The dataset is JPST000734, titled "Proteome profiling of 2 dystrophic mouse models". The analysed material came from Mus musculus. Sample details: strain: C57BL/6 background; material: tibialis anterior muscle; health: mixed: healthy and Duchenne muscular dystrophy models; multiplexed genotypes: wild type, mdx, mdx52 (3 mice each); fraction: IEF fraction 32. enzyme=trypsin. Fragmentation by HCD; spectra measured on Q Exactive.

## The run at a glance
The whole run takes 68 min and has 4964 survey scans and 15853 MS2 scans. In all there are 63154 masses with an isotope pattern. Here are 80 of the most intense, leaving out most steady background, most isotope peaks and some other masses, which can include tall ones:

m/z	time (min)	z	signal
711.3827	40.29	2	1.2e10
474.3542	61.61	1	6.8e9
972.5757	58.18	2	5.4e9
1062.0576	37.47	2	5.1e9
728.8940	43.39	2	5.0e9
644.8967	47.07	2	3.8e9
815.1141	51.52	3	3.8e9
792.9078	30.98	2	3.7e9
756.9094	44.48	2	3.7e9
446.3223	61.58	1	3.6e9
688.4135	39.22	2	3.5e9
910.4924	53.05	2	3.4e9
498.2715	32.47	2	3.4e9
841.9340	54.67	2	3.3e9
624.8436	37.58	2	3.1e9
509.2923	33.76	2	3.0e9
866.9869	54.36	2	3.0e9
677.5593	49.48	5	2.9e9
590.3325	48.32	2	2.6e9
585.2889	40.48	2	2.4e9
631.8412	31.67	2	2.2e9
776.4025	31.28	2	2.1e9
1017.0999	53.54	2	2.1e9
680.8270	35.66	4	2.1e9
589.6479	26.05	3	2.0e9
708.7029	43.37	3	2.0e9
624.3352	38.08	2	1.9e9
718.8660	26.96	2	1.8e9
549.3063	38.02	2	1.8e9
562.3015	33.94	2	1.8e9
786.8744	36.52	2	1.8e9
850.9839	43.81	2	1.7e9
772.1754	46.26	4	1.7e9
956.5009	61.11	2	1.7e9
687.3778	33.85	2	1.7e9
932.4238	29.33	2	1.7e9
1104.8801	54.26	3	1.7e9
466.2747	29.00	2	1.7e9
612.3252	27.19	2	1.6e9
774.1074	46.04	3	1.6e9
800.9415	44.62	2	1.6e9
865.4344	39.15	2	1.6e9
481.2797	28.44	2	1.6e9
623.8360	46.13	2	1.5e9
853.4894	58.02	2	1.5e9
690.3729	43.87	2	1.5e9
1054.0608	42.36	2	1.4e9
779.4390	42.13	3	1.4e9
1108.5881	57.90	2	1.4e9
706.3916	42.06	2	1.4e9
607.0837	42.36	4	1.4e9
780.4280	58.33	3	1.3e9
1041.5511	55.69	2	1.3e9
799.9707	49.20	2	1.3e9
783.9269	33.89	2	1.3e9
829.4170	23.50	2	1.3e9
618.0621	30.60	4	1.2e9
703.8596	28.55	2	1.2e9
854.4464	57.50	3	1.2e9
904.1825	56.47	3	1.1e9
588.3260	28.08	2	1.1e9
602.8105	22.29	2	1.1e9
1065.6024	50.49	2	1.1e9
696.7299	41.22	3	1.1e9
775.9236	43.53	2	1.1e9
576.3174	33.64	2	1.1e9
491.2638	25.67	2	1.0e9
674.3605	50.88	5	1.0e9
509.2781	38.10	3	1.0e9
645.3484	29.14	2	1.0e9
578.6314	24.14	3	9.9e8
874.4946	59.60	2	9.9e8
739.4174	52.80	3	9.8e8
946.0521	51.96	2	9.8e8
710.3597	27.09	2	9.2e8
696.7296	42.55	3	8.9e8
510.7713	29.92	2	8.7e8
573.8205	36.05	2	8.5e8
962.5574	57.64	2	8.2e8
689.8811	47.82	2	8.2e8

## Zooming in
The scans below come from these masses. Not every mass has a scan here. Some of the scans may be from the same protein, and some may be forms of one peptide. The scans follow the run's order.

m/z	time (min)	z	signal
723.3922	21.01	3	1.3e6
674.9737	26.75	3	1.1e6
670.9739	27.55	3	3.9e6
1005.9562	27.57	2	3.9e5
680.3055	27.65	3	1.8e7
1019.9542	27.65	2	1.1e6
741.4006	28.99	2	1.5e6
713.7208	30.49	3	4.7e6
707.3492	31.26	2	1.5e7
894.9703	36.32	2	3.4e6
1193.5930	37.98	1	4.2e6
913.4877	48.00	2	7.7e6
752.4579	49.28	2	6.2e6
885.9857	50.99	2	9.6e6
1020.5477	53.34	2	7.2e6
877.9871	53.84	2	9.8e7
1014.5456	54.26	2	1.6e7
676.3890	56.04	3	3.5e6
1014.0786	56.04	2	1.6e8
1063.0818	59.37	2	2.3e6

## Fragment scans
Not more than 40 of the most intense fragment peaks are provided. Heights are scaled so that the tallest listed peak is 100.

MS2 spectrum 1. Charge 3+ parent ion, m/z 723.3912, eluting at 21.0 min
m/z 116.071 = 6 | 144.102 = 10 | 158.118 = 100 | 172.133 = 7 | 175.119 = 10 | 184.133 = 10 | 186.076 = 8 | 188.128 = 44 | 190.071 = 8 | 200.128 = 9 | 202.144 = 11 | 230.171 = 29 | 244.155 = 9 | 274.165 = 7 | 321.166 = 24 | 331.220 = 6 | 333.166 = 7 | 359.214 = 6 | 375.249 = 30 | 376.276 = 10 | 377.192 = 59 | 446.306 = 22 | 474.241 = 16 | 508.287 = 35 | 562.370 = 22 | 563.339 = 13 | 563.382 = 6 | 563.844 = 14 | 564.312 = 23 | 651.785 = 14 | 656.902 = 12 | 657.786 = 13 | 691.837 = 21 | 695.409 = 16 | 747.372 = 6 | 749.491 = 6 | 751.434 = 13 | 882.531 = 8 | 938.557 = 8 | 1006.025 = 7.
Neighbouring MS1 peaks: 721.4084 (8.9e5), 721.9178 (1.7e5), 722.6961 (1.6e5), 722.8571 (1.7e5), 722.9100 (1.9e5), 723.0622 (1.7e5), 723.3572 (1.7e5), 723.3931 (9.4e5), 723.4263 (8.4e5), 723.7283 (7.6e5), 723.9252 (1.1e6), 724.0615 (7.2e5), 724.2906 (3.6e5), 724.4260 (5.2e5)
Ions assigned: 376.28: y1 +K(tmt), 446.31: y4++ +TGK(tmt), 359.21: b1 +(tmt)-E, 474.24: b2 +D, 747.37: b5 +TTA, 331.22: a1, 230.17: intact tag
Sequence: (tmt)-EDTTAASQEDTGK(tmt)K(tmt) (90%)
Protein: Smoothelin-like protein 1 (Smtnl1, Q99LM3)

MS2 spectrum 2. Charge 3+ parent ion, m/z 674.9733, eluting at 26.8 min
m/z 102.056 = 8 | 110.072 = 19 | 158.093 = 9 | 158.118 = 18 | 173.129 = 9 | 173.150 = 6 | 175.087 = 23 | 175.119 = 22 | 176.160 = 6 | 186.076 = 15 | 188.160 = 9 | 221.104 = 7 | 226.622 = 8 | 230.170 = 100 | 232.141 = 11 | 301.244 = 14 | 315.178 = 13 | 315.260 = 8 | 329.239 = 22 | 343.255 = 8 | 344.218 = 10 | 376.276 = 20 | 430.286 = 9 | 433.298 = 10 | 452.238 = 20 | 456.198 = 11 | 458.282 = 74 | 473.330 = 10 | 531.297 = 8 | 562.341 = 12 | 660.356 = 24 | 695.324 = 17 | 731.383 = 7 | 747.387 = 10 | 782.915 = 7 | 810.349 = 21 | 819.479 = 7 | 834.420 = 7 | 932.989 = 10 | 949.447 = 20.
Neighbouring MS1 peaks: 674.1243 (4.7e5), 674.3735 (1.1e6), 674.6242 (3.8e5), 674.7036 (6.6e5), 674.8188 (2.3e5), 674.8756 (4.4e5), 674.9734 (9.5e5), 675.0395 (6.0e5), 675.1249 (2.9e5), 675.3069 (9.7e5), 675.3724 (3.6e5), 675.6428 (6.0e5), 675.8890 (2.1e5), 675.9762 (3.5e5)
Ions assigned: 175.12: y1 +R, 232.14: y2 +G, 329.24: b1 +(tmt)-V, 458.28: b2 +E, 660.36: b3 +W(ox), 747.39: b4 +S, 834.42: b5 +S, 949.45: b6 +D, 158.09: y1-NH3, 315.18: y3-CH4SO, 452.24: y4-CH4SO, 695.32: y6-CH4SO, 810.35: y7-CH4SO, 301.24: a1, 430.29: a2, 102.06: imm E, 110.07: imm H, 230.17: intact tag
Sequence: (tmt)-VEW(ox)SSDTVDNEHM(ox)GR (85%) or (tmt)-VEW(ox)SSDTVDNEH(ox)MGR (5%)
Positional isomers that this scan does not fully resolve.
Protein: E3 ubiquitin-protein ligase PPP1R11 (Ppp1r11, Q8K1L5)

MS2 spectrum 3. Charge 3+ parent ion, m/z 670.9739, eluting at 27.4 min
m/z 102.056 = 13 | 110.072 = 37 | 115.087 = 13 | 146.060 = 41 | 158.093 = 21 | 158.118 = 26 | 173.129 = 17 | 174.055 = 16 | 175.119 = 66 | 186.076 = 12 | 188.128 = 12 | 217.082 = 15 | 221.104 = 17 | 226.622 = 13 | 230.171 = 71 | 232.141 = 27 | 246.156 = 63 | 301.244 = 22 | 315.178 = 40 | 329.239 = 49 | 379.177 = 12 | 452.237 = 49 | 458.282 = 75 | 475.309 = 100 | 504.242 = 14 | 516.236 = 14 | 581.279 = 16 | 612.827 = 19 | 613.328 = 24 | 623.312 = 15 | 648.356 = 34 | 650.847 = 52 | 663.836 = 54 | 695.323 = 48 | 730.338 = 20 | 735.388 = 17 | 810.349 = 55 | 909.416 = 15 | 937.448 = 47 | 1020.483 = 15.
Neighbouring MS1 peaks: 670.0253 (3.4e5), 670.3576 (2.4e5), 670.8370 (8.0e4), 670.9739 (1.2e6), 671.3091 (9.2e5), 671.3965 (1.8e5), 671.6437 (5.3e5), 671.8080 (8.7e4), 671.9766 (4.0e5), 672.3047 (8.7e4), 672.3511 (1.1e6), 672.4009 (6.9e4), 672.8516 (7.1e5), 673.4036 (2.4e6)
Compared with scan 2, the neutral mass is about 12.00 Da lighter. The peaks in common include scan 2's b1, b2, y1 and y2. Shifted by that mass: scan 2's b3 to 648.36, b4 to 735.39, b6 to 937.45.
Ions assigned: 175.12: y1 +R, 232.14: y2 +G, 379.18: y3 +M(ox), 516.24: y4 +H, 329.24: b1 +(tmt)-V, 458.28: b2 +E, 648.36: b3 +W(kyn), 735.39: b4 +S, 937.45: b6 +SD, 158.09: y1-NH3, 315.18: y3-CH4SO, 452.24: y4-CH4SO, 581.28: y5-CH4SO, 695.32: y6-CH4SO, 810.35: y7-CH4SO, 909.42: y8-CH4SO, 1020.48: b7-H2O, 301.24: a1, 102.06: imm E, 110.07: imm H, 230.17: intact tag
Sequence: (tmt)-VEW(kyn)SSDTVDNEHM(ox)GR (90%)
Protein: E3 ubiquitin-protein ligase PPP1R11 (Ppp1r11, Q8K1L5)

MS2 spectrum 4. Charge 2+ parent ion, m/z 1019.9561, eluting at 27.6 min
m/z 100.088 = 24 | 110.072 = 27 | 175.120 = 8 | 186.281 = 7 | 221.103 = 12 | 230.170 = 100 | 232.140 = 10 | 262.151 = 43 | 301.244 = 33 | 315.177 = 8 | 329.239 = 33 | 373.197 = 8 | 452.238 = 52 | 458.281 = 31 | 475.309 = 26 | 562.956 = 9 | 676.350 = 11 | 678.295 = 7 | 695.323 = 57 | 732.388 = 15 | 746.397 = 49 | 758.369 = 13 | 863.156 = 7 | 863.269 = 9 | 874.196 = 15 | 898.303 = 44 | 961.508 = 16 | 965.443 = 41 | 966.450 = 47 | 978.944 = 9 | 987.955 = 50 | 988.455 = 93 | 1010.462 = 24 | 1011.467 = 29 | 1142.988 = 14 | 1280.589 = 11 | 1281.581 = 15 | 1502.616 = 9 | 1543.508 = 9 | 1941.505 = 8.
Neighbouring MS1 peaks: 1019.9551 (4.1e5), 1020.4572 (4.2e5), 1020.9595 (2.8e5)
Compared with scan 2, the neutral mass is about 16.00 Da heavier. The peaks in common include scan 2's b1, b2, y1 and y2. Moved by the same mass: scan 2's b3 to 676.35, b6 to 965.44.
Ions assigned: 175.12: y1 +R, 232.14: y2 +G, 329.24: b1 +(tmt)-V, 458.28: b2 +E, 676.35: b3 +W(diox), 965.44: b6 +SSD, 1280.59: b9 +TVD, 315.18: y3-CH4SO, 452.24: y4-CH4SO, 695.32: y6-CH4SO, 1010.46: y9-CH4SO, 301.24: a1, 987.96: parent-CH4SO++, 110.07: imm H, 230.17: intact tag, 966.45: b6 isotope, 988.46: parent-CH4SO++ isotope, 1011.47: y9-CH4SO isotope
Sequence: (tmt)-VEW(diox)SSDTVDNEHM(ox)GR (85%)
Protein: E3 ubiquitin-protein ligase PPP1R11 (Ppp1r11, Q8K1L5)

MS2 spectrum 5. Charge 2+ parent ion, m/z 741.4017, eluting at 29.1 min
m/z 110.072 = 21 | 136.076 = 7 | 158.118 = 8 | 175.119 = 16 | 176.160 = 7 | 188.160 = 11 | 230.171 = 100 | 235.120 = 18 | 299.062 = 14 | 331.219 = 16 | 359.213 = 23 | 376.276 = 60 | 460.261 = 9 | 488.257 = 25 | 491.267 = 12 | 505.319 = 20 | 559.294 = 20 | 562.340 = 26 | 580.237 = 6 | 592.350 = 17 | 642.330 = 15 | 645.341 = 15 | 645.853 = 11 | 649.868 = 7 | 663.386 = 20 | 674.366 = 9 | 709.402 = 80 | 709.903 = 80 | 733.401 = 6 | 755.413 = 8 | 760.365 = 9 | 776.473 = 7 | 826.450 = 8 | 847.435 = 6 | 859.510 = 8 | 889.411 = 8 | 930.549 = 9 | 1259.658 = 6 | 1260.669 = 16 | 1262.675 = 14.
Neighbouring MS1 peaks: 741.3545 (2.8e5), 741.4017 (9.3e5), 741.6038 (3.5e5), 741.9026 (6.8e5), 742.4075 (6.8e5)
Ions assigned: 376.28: y1 +K(tmt), 505.32: y2 +E, 592.35: y3 +S, 663.39: y4 +A, 776.47: y5 +L, 359.21: b1 +(tmt)-E, 488.26: b2 +E, 559.29: b3 +A, 859.51: y6-CH4SO, 930.55: y7-CH4SO, 642.33: b4-CH4SO, 755.41: b5-CH4SO, 826.45: b6-CH4SO, 331.22: a1, 460.26: a2, 709.40: parent-CH4SO++, 230.17: intact tag, 709.90: parent-CH4SO++ isotope
Sequence: (tmt)-EEAM(ox)LASEK(tmt) (99%)
Protein: Smoothelin-like protein 1 (Smtnl1, Q99LM3)

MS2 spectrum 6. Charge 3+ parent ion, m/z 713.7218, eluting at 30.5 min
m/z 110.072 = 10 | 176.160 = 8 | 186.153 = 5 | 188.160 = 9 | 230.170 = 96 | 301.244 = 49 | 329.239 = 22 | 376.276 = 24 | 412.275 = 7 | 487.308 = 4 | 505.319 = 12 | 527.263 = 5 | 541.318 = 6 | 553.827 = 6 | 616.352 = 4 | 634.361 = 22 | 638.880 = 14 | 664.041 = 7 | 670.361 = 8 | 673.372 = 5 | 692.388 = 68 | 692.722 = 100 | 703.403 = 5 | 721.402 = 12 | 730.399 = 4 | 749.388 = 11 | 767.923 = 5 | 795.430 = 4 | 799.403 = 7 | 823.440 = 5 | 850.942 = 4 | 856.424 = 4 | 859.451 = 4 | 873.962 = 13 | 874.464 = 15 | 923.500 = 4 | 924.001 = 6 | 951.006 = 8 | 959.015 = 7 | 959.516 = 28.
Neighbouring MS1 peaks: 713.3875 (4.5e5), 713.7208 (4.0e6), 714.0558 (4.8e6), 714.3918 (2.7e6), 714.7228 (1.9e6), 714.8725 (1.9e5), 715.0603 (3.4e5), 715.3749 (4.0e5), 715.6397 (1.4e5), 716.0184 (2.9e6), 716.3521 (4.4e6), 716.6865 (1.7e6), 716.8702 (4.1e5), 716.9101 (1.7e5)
Ions assigned: 376.28: y1 +K(tmt), 505.32: y2 +E, 634.36: y3 +E, 749.39: y4 +D, 553.83: y5++ +K(tmt), 638.88: y7++ +GL, 703.40: y8++ +E, 767.92: y9++ +E, 329.24: b1 +(tmt)-V, 487.31: y2-H2O, 616.35: y3-H2O, 823.44: y10-H2O++, 412.28: b2-CH4SO, 541.32: b3-CH4SO, 670.36: b4-CH4SO, 799.40: b5-CH4SO, 856.42: b6-CH4SO, 301.24: a1, 692.39: parent-CH4SO+++, 230.17: intact tag, 692.72: parent-CH4SO+++ isotope
Sequence: (tmt)-VM(ox)EEEGLK(tmt)DEEK(tmt) (99%)
Protein: Serine/threonine-protein kinase 38 (Stk38, Q91VJ4)

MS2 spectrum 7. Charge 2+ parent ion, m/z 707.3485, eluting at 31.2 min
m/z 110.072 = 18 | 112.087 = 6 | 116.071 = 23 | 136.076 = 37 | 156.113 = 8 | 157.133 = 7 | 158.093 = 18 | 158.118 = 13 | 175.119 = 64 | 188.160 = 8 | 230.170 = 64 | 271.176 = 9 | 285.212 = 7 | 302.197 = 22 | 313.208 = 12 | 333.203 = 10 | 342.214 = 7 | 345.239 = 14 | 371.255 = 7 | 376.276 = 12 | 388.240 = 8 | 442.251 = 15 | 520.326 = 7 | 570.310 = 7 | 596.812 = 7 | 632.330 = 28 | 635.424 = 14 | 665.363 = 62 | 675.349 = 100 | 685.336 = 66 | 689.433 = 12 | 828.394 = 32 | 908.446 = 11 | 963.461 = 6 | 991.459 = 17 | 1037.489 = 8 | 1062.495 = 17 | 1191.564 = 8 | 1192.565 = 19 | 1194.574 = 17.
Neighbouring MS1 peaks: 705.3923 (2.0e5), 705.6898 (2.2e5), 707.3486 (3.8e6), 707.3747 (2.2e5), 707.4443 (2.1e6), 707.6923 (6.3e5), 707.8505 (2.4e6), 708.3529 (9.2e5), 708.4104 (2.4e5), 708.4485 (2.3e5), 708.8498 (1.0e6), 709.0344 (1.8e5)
Ions assigned: 175.12: y1 +R, 665.36: y5, 908.45: y7 +QD, 1037.49: y8 +E, 158.09: y1-NH3, 271.18: y2-NH3, 342.21: y3-NH3, 442.25: b2-CH4SO, 570.31: b3-CH4SO, 685.34: b4-CH4SO, 828.39: b5-CH4SO, 991.46: b6-CH4SO, 1062.50: b7-CH4SO, 675.35: parent-CH4SO++, 112.09: imm R-NH3, 136.08: imm Y, 230.17: intact tag
Sequence: (tmt)-M(ox)EQDE(me)YALR (85%)
Protein: Trifunctional enzyme subunit beta, mitochondrial (Hadhb, Q99JY0)

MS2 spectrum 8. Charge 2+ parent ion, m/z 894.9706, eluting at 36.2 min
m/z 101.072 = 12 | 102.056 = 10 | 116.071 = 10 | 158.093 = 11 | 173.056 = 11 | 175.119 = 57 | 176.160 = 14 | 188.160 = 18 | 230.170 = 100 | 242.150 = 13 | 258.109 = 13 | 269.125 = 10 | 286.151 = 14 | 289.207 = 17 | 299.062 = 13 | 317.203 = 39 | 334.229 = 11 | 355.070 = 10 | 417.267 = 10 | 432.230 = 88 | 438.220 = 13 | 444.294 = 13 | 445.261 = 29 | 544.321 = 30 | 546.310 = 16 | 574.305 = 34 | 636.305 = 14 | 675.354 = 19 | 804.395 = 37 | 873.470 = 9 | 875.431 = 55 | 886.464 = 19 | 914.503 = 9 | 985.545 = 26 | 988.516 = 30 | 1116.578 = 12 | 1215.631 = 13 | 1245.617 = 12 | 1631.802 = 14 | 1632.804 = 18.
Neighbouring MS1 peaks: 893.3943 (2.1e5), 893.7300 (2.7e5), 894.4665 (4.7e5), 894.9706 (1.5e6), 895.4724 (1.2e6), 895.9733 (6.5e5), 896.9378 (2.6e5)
Ions assigned: 175.12: y1 +R, 544.32: y4 +QLQ, 914.50: y7 +LQE, 985.55: y8 +A, 1215.63: y10 +TE, 317.20: b1 +(tmt)-S, 445.26: b2 +Q, 574.31: b3 +E, 675.35: b4 +T, 804.40: b5 +E, 875.43: b6 +A, 988.52: b7 +L, 1116.58: b8 +Q, 1245.62: b9 +E, 158.09: y1-NH3, 286.15: y2-NH3, 289.21: a1, 417.27: a2, 546.31: a3, 886.46: parent-NH3++, 242.15: int LQ, 258.11: int QE, 101.07: imm Q, 102.06: imm E, 230.17: intact tag
Sequence: (tmt)-SQETEALQEQLQR (99%)
Protein: Rab-interacting lysosomal protein (Rilp, Q5ND29)

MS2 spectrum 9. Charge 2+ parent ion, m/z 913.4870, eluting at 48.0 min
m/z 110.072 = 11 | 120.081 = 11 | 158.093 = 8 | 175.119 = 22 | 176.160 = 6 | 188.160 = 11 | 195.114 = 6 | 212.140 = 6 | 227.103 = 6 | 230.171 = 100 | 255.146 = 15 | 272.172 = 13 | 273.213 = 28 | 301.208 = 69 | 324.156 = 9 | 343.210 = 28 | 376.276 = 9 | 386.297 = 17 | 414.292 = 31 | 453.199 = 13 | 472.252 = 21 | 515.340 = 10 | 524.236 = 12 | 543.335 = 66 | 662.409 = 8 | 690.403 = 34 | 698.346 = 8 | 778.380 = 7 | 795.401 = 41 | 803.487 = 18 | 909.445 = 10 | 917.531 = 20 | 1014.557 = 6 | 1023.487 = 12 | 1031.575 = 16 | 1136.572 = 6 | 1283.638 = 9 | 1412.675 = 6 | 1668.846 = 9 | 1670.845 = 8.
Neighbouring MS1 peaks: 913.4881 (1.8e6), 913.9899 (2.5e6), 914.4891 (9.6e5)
Ions assigned: 175.12: y1 +R, 272.17: y2 +P, 343.21: y3 +A, 472.25: y4 +E, 698.35: y6 +PE, 795.40: y7 +P, 909.45: y8 +N, 1023.49: y9 +N, 1136.57: y10 +L, 1283.64: y11 +F, 1412.68: y12 +E, 301.21: b1 +(tmt)-A, 414.29: b2 +I, 543.34: b3 +E, 690.40: b4 +F, 803.49: b5 +L, 917.53: b6 +N, 1031.58: b7 +N, 158.09: y1-NH3, 255.15: y2-NH3, 778.38: y7-NH3, 273.21: a1, 386.30: a2, 515.34: a3, 662.41: a4, 195.11: int PP, 227.10: int PE, 324.16: int PPE, 453.20: int PPEE, 524.24: int PPEEA, 120.08: imm F, 230.17: intact tag
Sequence: (tmt)-AIEFLNNPPEEAPR (99%)
Protein: La-related protein 7 (Larp7, Q05CL8)

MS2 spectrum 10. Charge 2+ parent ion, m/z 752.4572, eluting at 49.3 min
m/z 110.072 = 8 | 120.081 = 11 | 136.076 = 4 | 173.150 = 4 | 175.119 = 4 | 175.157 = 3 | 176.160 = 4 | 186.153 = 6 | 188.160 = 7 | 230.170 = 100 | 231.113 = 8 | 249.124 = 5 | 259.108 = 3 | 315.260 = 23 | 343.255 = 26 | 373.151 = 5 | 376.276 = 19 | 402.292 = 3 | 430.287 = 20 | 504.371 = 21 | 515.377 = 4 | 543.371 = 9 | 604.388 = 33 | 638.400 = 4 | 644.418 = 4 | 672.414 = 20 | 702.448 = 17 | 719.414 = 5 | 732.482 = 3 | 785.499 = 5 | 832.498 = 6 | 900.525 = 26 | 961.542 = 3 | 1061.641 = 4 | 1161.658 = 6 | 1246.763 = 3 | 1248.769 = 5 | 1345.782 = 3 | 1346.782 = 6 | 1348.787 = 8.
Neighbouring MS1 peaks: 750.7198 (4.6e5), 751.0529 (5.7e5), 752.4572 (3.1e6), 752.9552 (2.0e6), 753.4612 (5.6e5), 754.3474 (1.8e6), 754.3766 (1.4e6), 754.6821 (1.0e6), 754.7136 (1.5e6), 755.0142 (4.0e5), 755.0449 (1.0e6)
Ions assigned: 376.28: y1 +K(tmt), 604.39: y2 +K(succ), 719.41: y3 +D, 832.50: y4 +L, 961.54: y5 +E, 1161.66: y7 +SL, 343.26: b1 +(tmt)-I, 430.29: b2 +S, 543.37: b3 +L, 672.41: b4 +E, 785.50: b5 +L, 900.53: b6 +D, 315.26: a1, 402.29: a2, 515.38: a3, 644.42: a4, 230.17: intact tag
Sequence: (tmt)-ISLELDK(succ)K(tmt) (90%)
Protein: Dehydrogenase/reductase SDR family member 7C (Dhrs7c, Q8CHS7)

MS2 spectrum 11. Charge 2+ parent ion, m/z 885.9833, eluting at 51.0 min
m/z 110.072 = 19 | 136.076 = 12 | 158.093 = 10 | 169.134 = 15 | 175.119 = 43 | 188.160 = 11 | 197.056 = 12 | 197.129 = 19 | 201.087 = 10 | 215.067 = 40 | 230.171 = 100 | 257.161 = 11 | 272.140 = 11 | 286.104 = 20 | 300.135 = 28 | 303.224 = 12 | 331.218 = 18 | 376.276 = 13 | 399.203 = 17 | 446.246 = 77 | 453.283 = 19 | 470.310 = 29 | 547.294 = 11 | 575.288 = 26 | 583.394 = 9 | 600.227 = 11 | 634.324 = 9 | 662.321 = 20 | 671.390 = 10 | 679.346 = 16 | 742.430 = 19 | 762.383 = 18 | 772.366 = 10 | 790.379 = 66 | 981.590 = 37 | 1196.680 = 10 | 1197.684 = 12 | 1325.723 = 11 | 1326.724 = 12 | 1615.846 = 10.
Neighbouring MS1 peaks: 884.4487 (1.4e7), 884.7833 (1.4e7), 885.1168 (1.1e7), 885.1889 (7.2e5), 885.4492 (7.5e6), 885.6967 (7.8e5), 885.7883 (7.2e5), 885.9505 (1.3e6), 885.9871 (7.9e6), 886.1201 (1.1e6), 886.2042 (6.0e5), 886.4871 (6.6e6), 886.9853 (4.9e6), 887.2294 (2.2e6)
Ions assigned: 175.12: y1 +R, 470.31: y4 +PVV, 583.39: y5 +L, 981.59: y8 +PW(ox)V, 1196.68: y10 +SQ, 1325.72: y11 +E, 331.22: b1 +(tmt)-T, 446.25: b2 +D, 575.29: b3 +E, 662.32: b4 +S, 790.38: b5 +Q, 158.09: y1-NH3, 257.16: y2-NH3, 453.28: y4-NH3, 772.37: b5-H2O, 303.22: a1, 547.29: a3, 634.32: a4, 762.38: a5, 169.13: int PV-CO, 197.13: int PV, 272.14: int PW(ox)-CO, 300.14: int PW(ox), 399.20: int PW(ox)V, 230.17: intact tag, 1197.68: y10 isotope, 1326.72: y11 isotope
Sequence: (tmt)-TDESQPW(ox)VLPVVR (55%) or (tmt)-TDESQP(ox)WVLPVVR (20%)
Positional isomers that this scan does not fully resolve.
Protein: Aspartate aminotransferase, cytoplasmic (Got1, P05201), if the peptide is right

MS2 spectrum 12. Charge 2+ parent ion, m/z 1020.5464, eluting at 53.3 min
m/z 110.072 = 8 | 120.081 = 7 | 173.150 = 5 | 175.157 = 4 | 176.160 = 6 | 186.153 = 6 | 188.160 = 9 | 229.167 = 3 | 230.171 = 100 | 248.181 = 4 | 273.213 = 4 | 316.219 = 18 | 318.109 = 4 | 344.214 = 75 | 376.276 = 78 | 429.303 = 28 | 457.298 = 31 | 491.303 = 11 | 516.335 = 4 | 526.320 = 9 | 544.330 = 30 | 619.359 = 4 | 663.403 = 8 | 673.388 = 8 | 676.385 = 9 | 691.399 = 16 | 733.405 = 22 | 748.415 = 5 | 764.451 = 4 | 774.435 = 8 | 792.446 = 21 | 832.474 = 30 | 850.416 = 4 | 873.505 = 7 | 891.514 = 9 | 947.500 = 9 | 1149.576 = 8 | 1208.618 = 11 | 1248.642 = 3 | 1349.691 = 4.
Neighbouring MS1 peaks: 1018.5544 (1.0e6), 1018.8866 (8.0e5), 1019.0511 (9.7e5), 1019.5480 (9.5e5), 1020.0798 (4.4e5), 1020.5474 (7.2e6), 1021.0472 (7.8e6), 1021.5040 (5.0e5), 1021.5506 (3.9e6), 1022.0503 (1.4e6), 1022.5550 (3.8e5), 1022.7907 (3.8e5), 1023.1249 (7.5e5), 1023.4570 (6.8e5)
Ions assigned: 376.28: y1 +K(tmt), 491.30: y2 +D, 619.36: y3 +Q, 676.39: y4 +G, 733.41: y5 +G, 832.47: y6 +V, 947.50: y7 +D, 1149.58: y8 +W(ox), 1248.64: y9 +V, 1349.69: y10 +T, 344.21: b1 +(tmt)-N, 457.30: b2 +I, 544.33: b3 +S, 691.40: b4 +F, 792.45: b5 +T, 891.51: b6 +V, 1208.62: b8 +W(ox)D, 526.32: b3-H2O, 673.39: b4-H2O, 774.44: b5-H2O, 873.51: b6-H2O, 316.22: a1, 429.30: a2, 516.34: a3, 663.40: a4, 764.45: a5, 318.11: int W(ox)D, 120.08: imm F, 230.17: intact tag
Sequence: (tmt)-NISFTVW(ox)DVGGQDK(tmt) (90%)
Protein: ADP-ribosylation factor 1 (Arf1, P84078) (or a close relative)

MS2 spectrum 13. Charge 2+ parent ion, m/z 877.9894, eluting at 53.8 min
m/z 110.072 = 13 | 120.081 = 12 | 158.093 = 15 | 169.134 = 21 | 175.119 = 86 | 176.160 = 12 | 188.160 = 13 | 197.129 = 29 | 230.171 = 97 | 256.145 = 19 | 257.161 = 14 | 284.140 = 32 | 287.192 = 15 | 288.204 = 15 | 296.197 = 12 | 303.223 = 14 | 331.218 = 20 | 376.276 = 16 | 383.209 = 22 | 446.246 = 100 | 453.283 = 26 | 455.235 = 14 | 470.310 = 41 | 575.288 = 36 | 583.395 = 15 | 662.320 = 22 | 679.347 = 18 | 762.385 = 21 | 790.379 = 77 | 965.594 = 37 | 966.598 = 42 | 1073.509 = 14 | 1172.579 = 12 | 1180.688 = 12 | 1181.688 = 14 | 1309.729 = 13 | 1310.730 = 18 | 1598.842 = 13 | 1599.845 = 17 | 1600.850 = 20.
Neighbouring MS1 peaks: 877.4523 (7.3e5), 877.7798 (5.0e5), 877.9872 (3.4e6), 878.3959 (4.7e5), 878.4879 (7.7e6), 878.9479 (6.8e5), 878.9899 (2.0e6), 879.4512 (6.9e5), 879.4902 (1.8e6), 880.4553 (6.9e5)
Ions assigned: 175.12: y1 +R, 470.31: y4 +PVV, 583.40: y5 +L, 965.59: y8 +PWV, 1180.69: y10 +SQ, 1309.73: y11 +E, 331.22: b1 +(tmt)-T, 446.25: b2 +D, 575.29: b3 +E, 662.32: b4 +S, 790.38: b5 +Q, 1073.51: b7 +PW, 1172.58: b8 +V, 158.09: y1-NH3, 257.16: y2-NH3, 453.28: y4-NH3, 303.22: a1, 762.39: a5, 169.13: int PV-CO, 197.13: int PV, 256.15: int PW-CO, 284.14: int PW, 296.20: int PVV, 383.21: int PWV, 230.17: intact tag, 966.60: y8 isotope, 1181.69: y10 isotope, 1310.73: y11 isotope
Sequence: (tmt)-TDESQPWVLPVVR (99%)
Protein: Aspartate aminotransferase, cytoplasmic (Got1, P05201)

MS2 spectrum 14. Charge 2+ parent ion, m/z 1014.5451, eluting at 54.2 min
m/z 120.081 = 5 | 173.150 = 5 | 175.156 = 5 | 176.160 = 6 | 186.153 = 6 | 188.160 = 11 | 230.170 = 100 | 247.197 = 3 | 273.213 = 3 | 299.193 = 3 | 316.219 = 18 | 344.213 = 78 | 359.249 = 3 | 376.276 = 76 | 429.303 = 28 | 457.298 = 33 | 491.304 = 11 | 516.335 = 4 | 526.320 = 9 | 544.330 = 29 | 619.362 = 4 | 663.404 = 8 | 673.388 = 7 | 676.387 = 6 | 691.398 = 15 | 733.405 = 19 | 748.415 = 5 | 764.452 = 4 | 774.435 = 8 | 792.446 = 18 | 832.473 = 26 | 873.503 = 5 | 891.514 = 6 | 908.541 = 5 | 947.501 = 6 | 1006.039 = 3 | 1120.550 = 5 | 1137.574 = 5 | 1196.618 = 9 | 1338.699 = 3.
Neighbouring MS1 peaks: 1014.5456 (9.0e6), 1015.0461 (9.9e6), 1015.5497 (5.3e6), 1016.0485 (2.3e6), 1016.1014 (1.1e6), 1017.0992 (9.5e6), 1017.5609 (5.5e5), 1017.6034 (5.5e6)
Relative to scan 12, the neutral mass is about 12.00 Da lighter. The peaks in common include that scan's b6, y1, y2, y3, y4, y5, y6 and y7. Moved by the same mass: that scan's b8 to 1196.62, y8 to 1137.57.
Ions assigned: 376.28: y1 +K(tmt), 491.30: y2 +D, 619.36: y3 +Q, 676.39: y4 +G, 733.41: y5 +G, 832.47: y6 +V, 947.50: y7 +D, 1137.57: y8 +W(kyn), 344.21: b1 +(tmt)-N, 457.30: b2 +I, 544.33: b3 +S, 691.40: b4 +F, 792.45: b5 +T, 891.51: b6 +V, 1196.62: b8 +W(kyn)D, 359.25: y1-NH3, 1120.55: y8-NH3, 526.32: b3-H2O, 673.39: b4-H2O, 774.44: b5-H2O, 873.50: b6-H2O, 316.22: a1, 429.30: a2, 516.34: a3, 663.40: a4, 764.45: a5, 1006.04: parent-NH3++, 120.08: imm F, 230.17: intact tag
Sequence: (tmt)-NISFTVW(kyn)DVGGQDK(tmt) (90%)
Protein: ADP-ribosylation factor 1 (Arf1, P84078) (or a close relative)

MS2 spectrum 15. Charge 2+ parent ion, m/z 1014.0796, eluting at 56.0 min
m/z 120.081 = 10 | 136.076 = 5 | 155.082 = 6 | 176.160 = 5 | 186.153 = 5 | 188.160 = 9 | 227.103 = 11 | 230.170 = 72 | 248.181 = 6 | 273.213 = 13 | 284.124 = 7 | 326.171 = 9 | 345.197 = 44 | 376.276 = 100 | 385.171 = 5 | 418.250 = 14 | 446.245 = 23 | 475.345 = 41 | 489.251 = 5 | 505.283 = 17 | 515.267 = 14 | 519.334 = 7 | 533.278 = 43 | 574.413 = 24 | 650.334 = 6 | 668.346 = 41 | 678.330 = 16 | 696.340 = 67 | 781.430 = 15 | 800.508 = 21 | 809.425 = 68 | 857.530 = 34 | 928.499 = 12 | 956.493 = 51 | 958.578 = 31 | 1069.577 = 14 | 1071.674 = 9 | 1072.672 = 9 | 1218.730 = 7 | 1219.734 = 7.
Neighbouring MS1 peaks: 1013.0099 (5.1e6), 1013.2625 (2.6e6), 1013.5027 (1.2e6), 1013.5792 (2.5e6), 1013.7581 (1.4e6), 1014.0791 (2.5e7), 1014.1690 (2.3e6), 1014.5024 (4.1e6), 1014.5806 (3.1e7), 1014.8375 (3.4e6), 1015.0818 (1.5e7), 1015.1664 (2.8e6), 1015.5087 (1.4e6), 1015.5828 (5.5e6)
Ions assigned: 376.28: y1 +K(tmt), 475.35: y2 +V, 574.41: y3 +V, 800.51: y5 +PE, 857.53: y6 +G, 958.58: y7 +T, 1218.73: y9 +FI, 345.20: b1 +(tmt)-D, 446.25: b2 +T, 533.28: b3 +S, 696.34: b4 +Y, 809.43: b5 +L, 956.49: b6 +F, 1069.58: b7 +I, 515.27: b3-H2O, 678.33: b4-H2O, 418.25: a2, 505.28: a3, 668.35: a4, 781.43: a5, 928.50: a6, 155.08: int GP, 227.10: int PE, 284.12: int GPE, 326.17: int PEV, 385.17: int TGPE, 120.08: imm F, 136.08: imm Y, 230.17: intact tag, 1219.73: y9 isotope
Sequence: (tmt)-DTSYLFITGPEVVK(tmt) (99%)
Protein: Propionyl-CoA carboxylase beta chain, mitochondrial (Pccb, Q99MN9)

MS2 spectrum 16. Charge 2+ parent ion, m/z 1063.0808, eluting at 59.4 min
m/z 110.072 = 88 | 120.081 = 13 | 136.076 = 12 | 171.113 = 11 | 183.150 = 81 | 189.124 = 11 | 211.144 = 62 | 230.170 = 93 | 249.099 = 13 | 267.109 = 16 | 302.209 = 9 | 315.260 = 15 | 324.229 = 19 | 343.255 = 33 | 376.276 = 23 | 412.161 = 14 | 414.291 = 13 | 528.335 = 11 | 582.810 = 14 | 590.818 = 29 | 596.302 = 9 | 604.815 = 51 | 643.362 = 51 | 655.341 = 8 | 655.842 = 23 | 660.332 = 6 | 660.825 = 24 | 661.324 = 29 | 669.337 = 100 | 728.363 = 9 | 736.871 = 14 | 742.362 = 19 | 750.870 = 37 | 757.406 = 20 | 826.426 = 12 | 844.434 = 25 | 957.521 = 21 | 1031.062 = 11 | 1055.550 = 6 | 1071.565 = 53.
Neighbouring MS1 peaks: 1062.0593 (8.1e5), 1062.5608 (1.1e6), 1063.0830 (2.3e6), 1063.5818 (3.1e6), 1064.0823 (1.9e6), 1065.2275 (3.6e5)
Ions assigned: 189.12: y2 +GL, 302.21: y3 +L, 343.26: b1 +(tmt)-I, 414.29: b2 +A, 528.34: b3 +N, 643.36: b4 +D, 757.41: b5 +N, 844.43: b6 +S, 957.52: b7 +L, 1071.57: b8 +N, 604.82: b9++ +H, 669.34: b10++ +E, 750.87: b11++ +Y, 171.11: y2-H2O, 826.43: b6-H2O, 596.30: b9-NH3++, 660.33: b10-H2O++, 660.83: b10-NH3++, 742.36: b11-NH3++, 315.26: a1, 183.15: int LP-CO, 211.14: int LP, 249.10: int HE-H2O, 267.11: int HE, 324.23: int LPI, 110.07: imm H, 136.08: imm Y, 230.17: intact tag, 661.32: b10-NH3++ isotope
Sequence: (tmt)-IANDNSLNHEYLPILGL (99%)
Protein: Aspartate aminotransferase, cytoplasmic (Got1, P05201)

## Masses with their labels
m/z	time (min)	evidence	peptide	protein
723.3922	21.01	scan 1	(tmt)-EDTTAASQEDTGK(tmt)K(tmt)	Smtnl1
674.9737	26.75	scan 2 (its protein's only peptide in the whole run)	(tmt)-VEW(ox)SSDTVDNEHM(ox)GR (site uncertain)	Ppp1r11 (rests on one peptide)
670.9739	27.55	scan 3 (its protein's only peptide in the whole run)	(tmt)-VEW(kyn)SSDTVDNEHM(ox)GR	Ppp1r11 (rests on one peptide)
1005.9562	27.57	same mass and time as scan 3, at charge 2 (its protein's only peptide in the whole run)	(tmt)-VEW(kyn)SSDTVDNEHM(ox)GR	Ppp1r11 (rests on one peptide)
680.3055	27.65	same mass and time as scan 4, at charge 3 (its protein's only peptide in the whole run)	(tmt)-VEW(diox)SSDTVDNEHM(ox)GR	Ppp1r11 (rests on one peptide)
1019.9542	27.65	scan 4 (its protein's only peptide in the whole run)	(tmt)-VEW(diox)SSDTVDNEHM(ox)GR	Ppp1r11 (rests on one peptide)
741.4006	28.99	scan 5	(tmt)-EEAM(ox)LASEK(tmt)	Smtnl1
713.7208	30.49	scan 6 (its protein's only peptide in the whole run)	(tmt)-VM(ox)EEEGLK(tmt)DEEK(tmt)	Stk38 (rests on one peptide)
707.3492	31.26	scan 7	(tmt)-M(ox)EQDE(me)YALR	Hadhb
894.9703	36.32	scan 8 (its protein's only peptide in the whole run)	(tmt)-SQETEALQEQLQR	Rilp (rests on one peptide)
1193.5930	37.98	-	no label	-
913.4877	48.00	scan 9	(tmt)-AIEFLNNPPEEAPR	Larp7
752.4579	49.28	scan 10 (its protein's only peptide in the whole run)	(tmt)-ISLELDK(succ)K(tmt)	Dhrs7c (rests on one peptide)
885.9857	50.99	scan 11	(tmt)-TDESQPW(ox)VLPVVR (uncertain)	Got1, if the peptide is right
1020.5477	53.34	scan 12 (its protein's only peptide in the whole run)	(tmt)-NISFTVW(ox)DVGGQDK(tmt)	Arf1 (or a close relative) (rests on one peptide)
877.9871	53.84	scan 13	(tmt)-TDESQPWVLPVVR	Got1
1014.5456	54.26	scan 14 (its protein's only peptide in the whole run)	(tmt)-NISFTVW(kyn)DVGGQDK(tmt)	Arf1 (or a close relative) (rests on one peptide)
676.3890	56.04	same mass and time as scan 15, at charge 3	(tmt)-DTSYLFITGPEVVK(tmt)	Pccb
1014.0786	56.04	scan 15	(tmt)-DTSYLFITGPEVVK(tmt)	Pccb
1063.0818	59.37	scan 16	(tmt)-IANDNSLNHEYLPILGL	Got1

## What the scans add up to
- Scans 1 and 5: 2 peptides of Smoothelin-like protein 1 (Smtnl1, Q99LM3). These scans cover residues 103-116 and 130-138 of its 459 residues.
- Scans 13 and 16: 2 peptides of Aspartate aminotransferase, cytoplasmic (Got1, P05201). These scans cover residues 43-55 and 61-77 of its 413 residues. Scan 11 may belong here too.